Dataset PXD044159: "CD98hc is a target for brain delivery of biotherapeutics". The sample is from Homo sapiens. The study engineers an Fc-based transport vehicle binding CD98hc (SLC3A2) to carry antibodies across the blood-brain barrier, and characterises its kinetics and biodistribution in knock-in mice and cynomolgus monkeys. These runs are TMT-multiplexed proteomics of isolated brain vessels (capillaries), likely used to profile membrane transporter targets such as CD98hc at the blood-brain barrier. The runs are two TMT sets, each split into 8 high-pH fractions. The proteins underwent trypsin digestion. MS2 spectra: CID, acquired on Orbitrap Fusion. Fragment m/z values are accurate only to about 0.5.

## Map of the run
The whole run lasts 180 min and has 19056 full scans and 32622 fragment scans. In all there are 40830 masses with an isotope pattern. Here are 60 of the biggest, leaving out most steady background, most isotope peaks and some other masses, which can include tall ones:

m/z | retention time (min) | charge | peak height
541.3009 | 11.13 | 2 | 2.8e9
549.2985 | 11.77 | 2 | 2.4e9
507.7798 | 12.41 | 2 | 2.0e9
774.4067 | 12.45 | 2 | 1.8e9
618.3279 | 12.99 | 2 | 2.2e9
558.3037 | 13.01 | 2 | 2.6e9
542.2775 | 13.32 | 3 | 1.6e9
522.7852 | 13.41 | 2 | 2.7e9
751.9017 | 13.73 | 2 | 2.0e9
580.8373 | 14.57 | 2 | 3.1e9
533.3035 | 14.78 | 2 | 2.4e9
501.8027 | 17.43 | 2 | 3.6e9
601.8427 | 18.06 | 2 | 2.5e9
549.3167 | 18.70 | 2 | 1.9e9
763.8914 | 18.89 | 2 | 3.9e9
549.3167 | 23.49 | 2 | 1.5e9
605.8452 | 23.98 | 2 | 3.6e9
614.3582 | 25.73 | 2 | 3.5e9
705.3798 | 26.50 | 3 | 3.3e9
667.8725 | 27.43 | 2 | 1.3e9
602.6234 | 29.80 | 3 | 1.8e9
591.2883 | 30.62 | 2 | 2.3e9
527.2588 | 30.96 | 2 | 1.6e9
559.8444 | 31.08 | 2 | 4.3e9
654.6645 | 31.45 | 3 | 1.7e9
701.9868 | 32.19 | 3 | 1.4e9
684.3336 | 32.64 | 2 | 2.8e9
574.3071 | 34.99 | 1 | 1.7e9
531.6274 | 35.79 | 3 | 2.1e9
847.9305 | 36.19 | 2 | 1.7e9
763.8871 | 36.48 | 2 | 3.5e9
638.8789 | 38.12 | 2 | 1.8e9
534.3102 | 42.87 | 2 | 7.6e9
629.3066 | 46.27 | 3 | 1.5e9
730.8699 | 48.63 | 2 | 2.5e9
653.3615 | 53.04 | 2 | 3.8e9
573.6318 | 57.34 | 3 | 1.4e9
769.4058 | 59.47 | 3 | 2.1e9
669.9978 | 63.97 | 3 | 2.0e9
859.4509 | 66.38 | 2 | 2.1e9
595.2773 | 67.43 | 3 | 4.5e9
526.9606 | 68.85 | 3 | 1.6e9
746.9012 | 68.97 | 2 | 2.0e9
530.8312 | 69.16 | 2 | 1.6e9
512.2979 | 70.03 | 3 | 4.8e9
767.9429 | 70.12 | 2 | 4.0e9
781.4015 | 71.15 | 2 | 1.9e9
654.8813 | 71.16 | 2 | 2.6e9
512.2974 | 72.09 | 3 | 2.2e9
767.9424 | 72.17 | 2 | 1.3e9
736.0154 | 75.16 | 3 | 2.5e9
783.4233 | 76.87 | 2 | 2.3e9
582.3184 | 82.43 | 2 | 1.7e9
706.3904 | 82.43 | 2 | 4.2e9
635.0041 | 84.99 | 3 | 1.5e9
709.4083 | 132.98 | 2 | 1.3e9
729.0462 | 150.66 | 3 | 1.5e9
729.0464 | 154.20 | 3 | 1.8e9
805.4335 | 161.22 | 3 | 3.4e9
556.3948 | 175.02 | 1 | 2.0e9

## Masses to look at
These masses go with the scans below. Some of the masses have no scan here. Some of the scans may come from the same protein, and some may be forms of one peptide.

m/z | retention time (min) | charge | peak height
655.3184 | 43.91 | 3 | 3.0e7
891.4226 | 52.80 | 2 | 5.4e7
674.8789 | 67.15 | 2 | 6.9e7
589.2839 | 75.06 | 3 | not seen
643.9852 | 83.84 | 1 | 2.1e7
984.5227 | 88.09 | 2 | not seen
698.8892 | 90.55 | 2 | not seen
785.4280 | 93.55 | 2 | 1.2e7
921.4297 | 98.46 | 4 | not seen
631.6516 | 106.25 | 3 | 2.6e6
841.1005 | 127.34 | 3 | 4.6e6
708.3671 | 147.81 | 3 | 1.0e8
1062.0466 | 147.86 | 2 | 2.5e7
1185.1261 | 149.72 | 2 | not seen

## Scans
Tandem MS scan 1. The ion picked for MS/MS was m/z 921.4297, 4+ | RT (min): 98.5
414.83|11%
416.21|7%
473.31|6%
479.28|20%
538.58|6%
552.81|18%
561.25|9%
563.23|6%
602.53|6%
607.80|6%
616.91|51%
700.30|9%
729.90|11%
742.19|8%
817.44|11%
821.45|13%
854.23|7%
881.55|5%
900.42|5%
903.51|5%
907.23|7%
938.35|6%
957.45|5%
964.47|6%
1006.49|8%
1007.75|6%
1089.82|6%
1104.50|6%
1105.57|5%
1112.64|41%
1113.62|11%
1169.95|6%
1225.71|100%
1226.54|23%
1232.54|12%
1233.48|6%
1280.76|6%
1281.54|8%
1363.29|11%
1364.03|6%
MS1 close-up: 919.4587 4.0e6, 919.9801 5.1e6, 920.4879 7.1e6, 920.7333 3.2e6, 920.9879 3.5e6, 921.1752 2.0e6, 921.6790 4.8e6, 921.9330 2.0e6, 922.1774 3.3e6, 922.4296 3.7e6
Interpreted peaks: 821.45 -> y14++; 907.23 -> y16++; 1112.64 -> y20++; 742.19 -> y20+++; 1225.71 -> y22++; 817.44 -> y22+++; 1363.29 -> y24++; 416.21 -> b2+; 563.23 -> b3+; 700.30 -> b4+; 414.83 -> b5++; 957.45 -> b6+; 479.28 -> b6++; 1104.50 -> b7+; 552.81 -> b7++; 1232.54 -> b8+; 616.91 -> b8++; 729.90 -> b10++; 1233.48 -> b8+ M+1
Assignment: [TMT6plex]-GEFHQEFQPEPSLLGDSTNSGEERDQFTDR as its M+1 isotope - 0.90

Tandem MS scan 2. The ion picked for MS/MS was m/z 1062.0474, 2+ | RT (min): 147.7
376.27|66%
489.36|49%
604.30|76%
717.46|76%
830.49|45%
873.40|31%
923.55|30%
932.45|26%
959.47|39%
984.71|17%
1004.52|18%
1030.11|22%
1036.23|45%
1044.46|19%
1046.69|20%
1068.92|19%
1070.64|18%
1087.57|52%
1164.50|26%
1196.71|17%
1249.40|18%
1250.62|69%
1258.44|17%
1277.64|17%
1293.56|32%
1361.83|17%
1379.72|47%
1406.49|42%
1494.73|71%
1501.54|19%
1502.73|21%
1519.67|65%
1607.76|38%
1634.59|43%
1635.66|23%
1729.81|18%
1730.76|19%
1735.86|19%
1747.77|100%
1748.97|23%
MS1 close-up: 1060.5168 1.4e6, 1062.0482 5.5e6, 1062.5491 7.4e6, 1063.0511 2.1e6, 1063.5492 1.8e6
Interpreted peaks: 376.27 -> y1+; 489.36 -> y2+; 604.30 -> y3+; 717.46 -> y4+; 830.49 -> y5+; 959.47 -> y6+; 1087.57 -> y7+; 1250.62 -> y8+; 1379.72 -> y9+; 1494.73 -> y10+; 1607.76 -> y11+; 1735.86 -> y12+; 932.45 -> y13++; 873.40 -> b7+; 1164.50 -> b9+; 1293.56 -> b10+; 1406.49 -> b11+; 1519.67 -> b12+; 1634.59 -> b13+; 1747.77 -> b14+; 1070.64 -> y7-NH3+; 923.55 -> y13-H2O++; 1501.54 -> b12-H2O+; 1502.73 -> b12-NH3+; 1729.81 -> b14-H2O+; 1635.66 -> b13+ M+1
Assignment: MQQQLDEYQELLDIK[TMT6plex] - 0.99

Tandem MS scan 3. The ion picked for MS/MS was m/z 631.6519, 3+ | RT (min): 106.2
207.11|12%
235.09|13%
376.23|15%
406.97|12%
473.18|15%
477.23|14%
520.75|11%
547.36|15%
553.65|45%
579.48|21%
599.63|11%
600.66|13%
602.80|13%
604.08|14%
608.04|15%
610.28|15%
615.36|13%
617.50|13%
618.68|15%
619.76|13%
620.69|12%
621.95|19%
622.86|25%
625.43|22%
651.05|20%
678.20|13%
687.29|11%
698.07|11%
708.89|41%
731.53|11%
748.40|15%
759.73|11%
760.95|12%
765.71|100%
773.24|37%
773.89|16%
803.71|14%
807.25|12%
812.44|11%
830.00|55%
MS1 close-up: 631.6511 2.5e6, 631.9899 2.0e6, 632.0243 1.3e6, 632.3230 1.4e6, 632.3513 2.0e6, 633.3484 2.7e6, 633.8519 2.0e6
Interpreted peaks: 376.23 -> y1+; 812.44 -> y4+; 406.97 -> y4++; 520.75 -> y6++; 708.89 -> y9++; 473.18 -> y9+++; 773.24 -> y10++; 830.00 -> y11++; 553.65 -> y11+++; 235.09 -> b2+; 477.23 -> b4+; 759.73 -> b12++; 207.11 -> a2+
Assignment: AYLEDTC[Carbamidomethyl]VEWLHK[TMT6plex] - 0.99

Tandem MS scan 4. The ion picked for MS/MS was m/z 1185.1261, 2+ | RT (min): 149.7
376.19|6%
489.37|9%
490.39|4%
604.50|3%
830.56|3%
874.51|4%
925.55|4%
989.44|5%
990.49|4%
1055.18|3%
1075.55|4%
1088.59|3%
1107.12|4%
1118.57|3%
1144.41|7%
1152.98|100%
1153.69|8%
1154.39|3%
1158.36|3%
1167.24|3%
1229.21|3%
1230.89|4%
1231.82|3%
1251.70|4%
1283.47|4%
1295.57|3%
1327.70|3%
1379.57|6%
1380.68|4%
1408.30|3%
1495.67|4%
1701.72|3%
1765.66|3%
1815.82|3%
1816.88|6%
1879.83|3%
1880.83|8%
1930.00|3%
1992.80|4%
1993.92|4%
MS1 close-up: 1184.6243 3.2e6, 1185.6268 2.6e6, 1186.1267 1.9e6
Compared with scan 2, the neutral mass is about 246.16 Da heavier. The peaks in common include that scan's y1+, y2+, y3+ and y5+. Shifted by that mass: that scan's b13+ to 1880.83, b14+ to 1993.92.
Interpreted peaks: 376.19 -> y1+; 489.37 -> y2+; 604.50 -> y3+; 830.56 -> y5+; 1088.59 -> y7+; 1251.70 -> y8+; 1495.67 -> y10+; 874.51 -> b5+; 989.44 -> b6+; 1118.57 -> b7+; 1880.83 -> b13+; 1993.92 -> b14+; 490.39 -> y2+ M+1; 990.49 -> b6+ M+1
Assignment: [TMT6plex]-M[Oxidation]QQQLDEYQ[Deamidated]ELLDIK[TMT6plex] - 0.85

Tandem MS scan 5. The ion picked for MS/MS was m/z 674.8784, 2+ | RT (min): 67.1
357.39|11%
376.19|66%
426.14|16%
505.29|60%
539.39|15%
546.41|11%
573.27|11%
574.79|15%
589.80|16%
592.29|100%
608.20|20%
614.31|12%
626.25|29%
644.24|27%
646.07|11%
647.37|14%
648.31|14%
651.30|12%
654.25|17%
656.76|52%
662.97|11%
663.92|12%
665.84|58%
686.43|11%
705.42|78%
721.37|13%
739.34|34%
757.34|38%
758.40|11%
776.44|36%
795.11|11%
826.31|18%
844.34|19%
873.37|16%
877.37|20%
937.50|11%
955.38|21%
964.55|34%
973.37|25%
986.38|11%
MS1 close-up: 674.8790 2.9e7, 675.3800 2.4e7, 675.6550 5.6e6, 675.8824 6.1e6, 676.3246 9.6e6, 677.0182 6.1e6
Interpreted peaks: 376.19 -> y1+; 505.29 -> y2+; 592.29 -> y3+; 705.42 -> y4+; 776.44 -> y5+; 877.37 -> y6+; 964.55 -> y7+; 539.39 -> y8++; 574.79 -> y9++; 573.27 -> b6+; 644.24 -> b7+; 757.34 -> b8+; 844.34 -> b9+; 973.37 -> b10+; 626.25 -> b7-H2O+; 739.34 -> b8-H2O+; 826.31 -> b9-H2O+; 955.38 -> b10-H2O+; 665.84 -> p-H2O++
Assignment: EAALSTALSEK[TMT6plex] - 0.99

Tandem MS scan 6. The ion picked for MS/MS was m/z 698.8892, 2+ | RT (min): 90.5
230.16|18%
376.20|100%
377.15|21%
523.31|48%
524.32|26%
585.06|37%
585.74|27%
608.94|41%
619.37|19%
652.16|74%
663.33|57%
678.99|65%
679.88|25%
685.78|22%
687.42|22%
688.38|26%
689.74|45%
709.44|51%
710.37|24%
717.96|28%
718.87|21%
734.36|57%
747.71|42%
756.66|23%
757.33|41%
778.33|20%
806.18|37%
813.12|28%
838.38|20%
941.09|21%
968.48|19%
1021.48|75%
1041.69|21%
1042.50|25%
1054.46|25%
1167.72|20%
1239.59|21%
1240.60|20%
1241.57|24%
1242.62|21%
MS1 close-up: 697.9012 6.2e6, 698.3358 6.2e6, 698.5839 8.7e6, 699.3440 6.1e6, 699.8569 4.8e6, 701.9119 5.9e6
Interpreted peaks: 376.20 -> y1+; 663.33 -> y4+; 778.33 -> y5+; 1054.46 -> y7+; 619.37 -> b3+; 734.36 -> b4+; 1021.48 -> b7+; 689.74 -> p-H2O++; 377.15 -> y1+ M+1
Assignment: [TMT6plex]-LFEDATDK[TMT6plex] - 0.98

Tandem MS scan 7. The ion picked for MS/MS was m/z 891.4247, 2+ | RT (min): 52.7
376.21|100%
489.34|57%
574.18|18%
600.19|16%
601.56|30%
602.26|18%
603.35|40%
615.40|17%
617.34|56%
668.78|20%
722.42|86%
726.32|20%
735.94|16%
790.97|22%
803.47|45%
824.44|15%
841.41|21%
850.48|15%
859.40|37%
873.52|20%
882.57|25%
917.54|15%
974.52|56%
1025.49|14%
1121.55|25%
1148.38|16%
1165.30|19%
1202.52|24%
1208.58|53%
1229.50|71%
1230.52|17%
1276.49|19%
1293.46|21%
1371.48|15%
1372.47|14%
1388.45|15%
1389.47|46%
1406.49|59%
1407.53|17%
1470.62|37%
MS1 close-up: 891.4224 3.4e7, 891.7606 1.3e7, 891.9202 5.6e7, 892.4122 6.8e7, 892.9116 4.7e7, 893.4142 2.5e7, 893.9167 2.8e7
Interpreted peaks: 376.21 -> y1+; 489.34 -> y2+; 617.34 -> y3+; 803.47 -> y4+; 917.54 -> y5+; 974.52 -> y6+; 1121.55 -> y7+; 1208.58 -> y8+; 668.78 -> y9++; 726.32 -> y10++; 790.97 -> y11++; 574.18 -> b5+; 1165.30 -> b10+; 1293.46 -> b11+; 1406.49 -> b12+; 1148.38 -> b10-NH3+; 1276.49 -> b11-NH3+; 1388.45 -> b12-H2O+; 1389.47 -> b12-NH3+; 882.57 -> p-H2O++; 1407.53 -> b12+ M+1
Assignment: SNEDQSM[Oxidation]GNWQIK[TMT6plex] - 0.90

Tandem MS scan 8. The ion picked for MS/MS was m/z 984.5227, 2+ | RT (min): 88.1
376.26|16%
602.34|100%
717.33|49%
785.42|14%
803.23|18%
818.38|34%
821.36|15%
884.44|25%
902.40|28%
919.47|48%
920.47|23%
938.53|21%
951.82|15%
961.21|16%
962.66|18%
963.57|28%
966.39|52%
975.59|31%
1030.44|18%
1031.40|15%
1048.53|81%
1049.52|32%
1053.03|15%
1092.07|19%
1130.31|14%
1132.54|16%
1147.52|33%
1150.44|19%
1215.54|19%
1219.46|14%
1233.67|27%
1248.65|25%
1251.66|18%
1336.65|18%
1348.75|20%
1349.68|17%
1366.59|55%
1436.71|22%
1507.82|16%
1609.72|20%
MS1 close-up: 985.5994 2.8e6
Interpreted peaks: 376.26 -> y1+; 602.34 -> y3+; 717.33 -> y4+; 818.38 -> y5+; 919.47 -> y6+; 1048.53 -> y7+; 1147.52 -> y8+; 1248.65 -> y9+; 1349.68 -> y10+; 1436.71 -> y11+; 1507.82 -> y12+; 821.36 -> b8+; 1150.44 -> b11+; 1251.66 -> b12+; 1366.59 -> b13+; 1030.44 -> y7-H2O+; 1132.54 -> b11-H2O+; 1233.67 -> b12-H2O+; 902.40 -> y6-NH3+ or b9-H2O+; 975.59 -> p-H2O++
Assignment: YIAIASTTVETTDPEK[TMT6plex] - 0.99

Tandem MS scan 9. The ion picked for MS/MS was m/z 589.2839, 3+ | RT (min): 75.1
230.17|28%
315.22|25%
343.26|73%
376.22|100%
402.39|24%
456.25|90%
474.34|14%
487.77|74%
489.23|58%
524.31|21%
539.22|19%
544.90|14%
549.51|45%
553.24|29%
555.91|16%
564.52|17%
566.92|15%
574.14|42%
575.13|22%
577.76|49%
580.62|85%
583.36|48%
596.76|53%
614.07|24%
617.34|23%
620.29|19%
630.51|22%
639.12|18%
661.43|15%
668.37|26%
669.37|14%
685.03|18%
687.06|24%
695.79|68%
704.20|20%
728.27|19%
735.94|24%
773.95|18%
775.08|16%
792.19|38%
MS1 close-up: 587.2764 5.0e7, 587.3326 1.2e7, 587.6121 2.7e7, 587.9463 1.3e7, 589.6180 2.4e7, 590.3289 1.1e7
Against scan 7, this peptide measures about 16.00 Da lighter. The peaks in common include that scan's b5+, y1+, y2+ and y3+.
Interpreted peaks: 376.22 -> y1+; 489.23 -> y2+; 617.34 -> y3+; 402.39 -> y4++; 487.77 -> y6++; 553.24 -> y7++; 596.76 -> y8++; 574.14 -> b5+; 792.19 -> b7+; 639.12 -> b11++; 695.79 -> b12++; 773.95 -> y11-H2O++; 583.36 -> p-H2O+++
Assignment: SNEDQSMGNWQIK[TMT6plex] - 0.99

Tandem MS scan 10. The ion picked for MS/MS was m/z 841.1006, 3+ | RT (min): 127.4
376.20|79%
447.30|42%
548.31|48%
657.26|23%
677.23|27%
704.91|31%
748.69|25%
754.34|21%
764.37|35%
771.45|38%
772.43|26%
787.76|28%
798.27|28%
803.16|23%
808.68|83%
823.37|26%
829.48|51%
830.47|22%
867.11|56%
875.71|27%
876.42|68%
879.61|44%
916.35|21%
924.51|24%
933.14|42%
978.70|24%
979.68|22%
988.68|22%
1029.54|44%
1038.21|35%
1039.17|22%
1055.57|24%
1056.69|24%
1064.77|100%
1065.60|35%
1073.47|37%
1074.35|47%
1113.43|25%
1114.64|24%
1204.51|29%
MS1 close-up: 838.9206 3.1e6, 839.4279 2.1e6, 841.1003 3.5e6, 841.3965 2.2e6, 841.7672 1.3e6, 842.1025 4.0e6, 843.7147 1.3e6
Interpreted peaks: 376.20 -> y1+; 447.30 -> y2+; 548.31 -> y3+; 677.23 -> y4+; 764.37 -> y5+; 704.91 -> y11++; 748.69 -> y12++; 876.42 -> y15++; 933.14 -> y16++; 657.26 -> b6+; 771.45 -> b7+; 1113.43 -> b11+; 879.61 -> b17++; 1038.21 -> b20++; 1073.47 -> b21++; 988.68 -> y17-H2O++; 754.34 -> b7-NH3+; 978.70 -> b19-H2O++
Assignment: VDISLENPGTSPALEAYSETAK[TMT6plex] - 0.90

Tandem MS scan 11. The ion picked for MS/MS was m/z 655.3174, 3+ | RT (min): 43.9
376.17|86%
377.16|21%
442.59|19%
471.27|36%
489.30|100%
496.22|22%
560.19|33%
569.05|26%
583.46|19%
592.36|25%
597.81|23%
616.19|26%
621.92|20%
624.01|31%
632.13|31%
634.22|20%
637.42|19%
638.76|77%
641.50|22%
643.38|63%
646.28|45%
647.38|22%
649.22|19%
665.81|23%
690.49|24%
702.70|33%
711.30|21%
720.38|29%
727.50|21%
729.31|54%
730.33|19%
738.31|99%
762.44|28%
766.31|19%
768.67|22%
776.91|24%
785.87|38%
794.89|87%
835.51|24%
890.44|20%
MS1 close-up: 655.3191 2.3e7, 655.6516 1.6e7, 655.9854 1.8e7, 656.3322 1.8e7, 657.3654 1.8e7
Interpreted peaks: 376.17 -> y1+; 489.30 -> y2+; 560.19 -> y3+; 762.44 -> y5+; 890.44 -> y6+; 496.22 -> y7++; 632.13 -> y10++; 702.70 -> b13++; 738.31 -> b14++; 794.89 -> b15++; 471.27 -> y2-H2O+; 377.16 -> y1+ M+1
Assignment: SHMMDVQGSTQDSAIK[TMT6plex] - 0.99

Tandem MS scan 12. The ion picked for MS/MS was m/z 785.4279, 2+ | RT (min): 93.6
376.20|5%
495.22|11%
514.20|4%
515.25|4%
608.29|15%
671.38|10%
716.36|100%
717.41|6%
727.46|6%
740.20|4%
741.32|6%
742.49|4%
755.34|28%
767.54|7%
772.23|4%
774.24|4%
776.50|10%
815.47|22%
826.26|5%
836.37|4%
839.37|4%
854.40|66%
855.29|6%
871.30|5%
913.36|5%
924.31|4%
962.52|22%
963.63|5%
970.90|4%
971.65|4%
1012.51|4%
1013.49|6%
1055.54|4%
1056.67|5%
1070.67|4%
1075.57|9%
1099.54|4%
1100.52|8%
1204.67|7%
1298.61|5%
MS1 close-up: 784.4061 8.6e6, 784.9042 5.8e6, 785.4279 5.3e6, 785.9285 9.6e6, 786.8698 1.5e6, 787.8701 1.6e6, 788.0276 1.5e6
Interpreted peaks: 376.20 -> y1+; 716.36 -> y4+; 815.47 -> y5+; 962.52 -> y6+; 1075.57 -> y7+; 1204.67 -> y8+; 671.38 -> y9++; 495.22 -> b4+; 608.29 -> b5+; 755.34 -> b6+; 854.40 -> b7+; 836.37 -> b7-H2O+; 776.50 -> p-H2O++; 717.41 -> y4+ M+1; 855.29 -> b7+ M+1; 963.63 -> y6+ M+1
Assignment: DIHELFVPENK[TMT6plex] - 0.99

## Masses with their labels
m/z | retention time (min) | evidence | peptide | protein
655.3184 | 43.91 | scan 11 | SHMMDVQGSTQDSAIK[TMT6plex] | PDIA4
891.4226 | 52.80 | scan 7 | SNEDQSM[Oxidation]GNWQIK[TMT6plex] | LMNA
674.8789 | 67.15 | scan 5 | EAALSTALSEK[TMT6plex] | LMNA
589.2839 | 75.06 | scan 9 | SNEDQSMGNWQIK[TMT6plex] | LMNA
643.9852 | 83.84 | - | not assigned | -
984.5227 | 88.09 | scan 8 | YIAIASTTVETTDPEK[TMT6plex] | GDI1
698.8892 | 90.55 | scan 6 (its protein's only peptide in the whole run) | [TMT6plex]-LFEDATDK[TMT6plex] | ARFGEF3 (rests on one peptide)
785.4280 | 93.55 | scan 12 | DIHELFVPENK[TMT6plex] | PAPSS2
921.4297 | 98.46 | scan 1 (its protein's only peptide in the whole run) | [TMT6plex]-GEFHQEFQPEPSLLGDSTNSGEERDQFTDR as its M+1 isotope | LRCH1 (rests on one peptide)
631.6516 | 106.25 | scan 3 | AYLEDTC[Carbamidomethyl]VEWLHK[TMT6plex] | HLA-E
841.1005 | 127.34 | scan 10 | VDISLENPGTSPALEAYSETAK[TMT6plex] | ITGA2
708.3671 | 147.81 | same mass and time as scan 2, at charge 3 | MQQQLDEYQELLDIK[TMT6plex] | LMNA
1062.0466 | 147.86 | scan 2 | MQQQLDEYQELLDIK[TMT6plex] | LMNA
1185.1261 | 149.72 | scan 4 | [TMT6plex]-M[Oxidation]QQQLDEYQ[Deamidated]ELLDIK[TMT6plex] | LMNA

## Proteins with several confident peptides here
- Scans 2, 4, 5, 7 and 9: 3 peptides of Prelamin-A/C (LMNA, P02545). These scans cover residues 145-155, 352-366 and 458-470 of its 664 residues.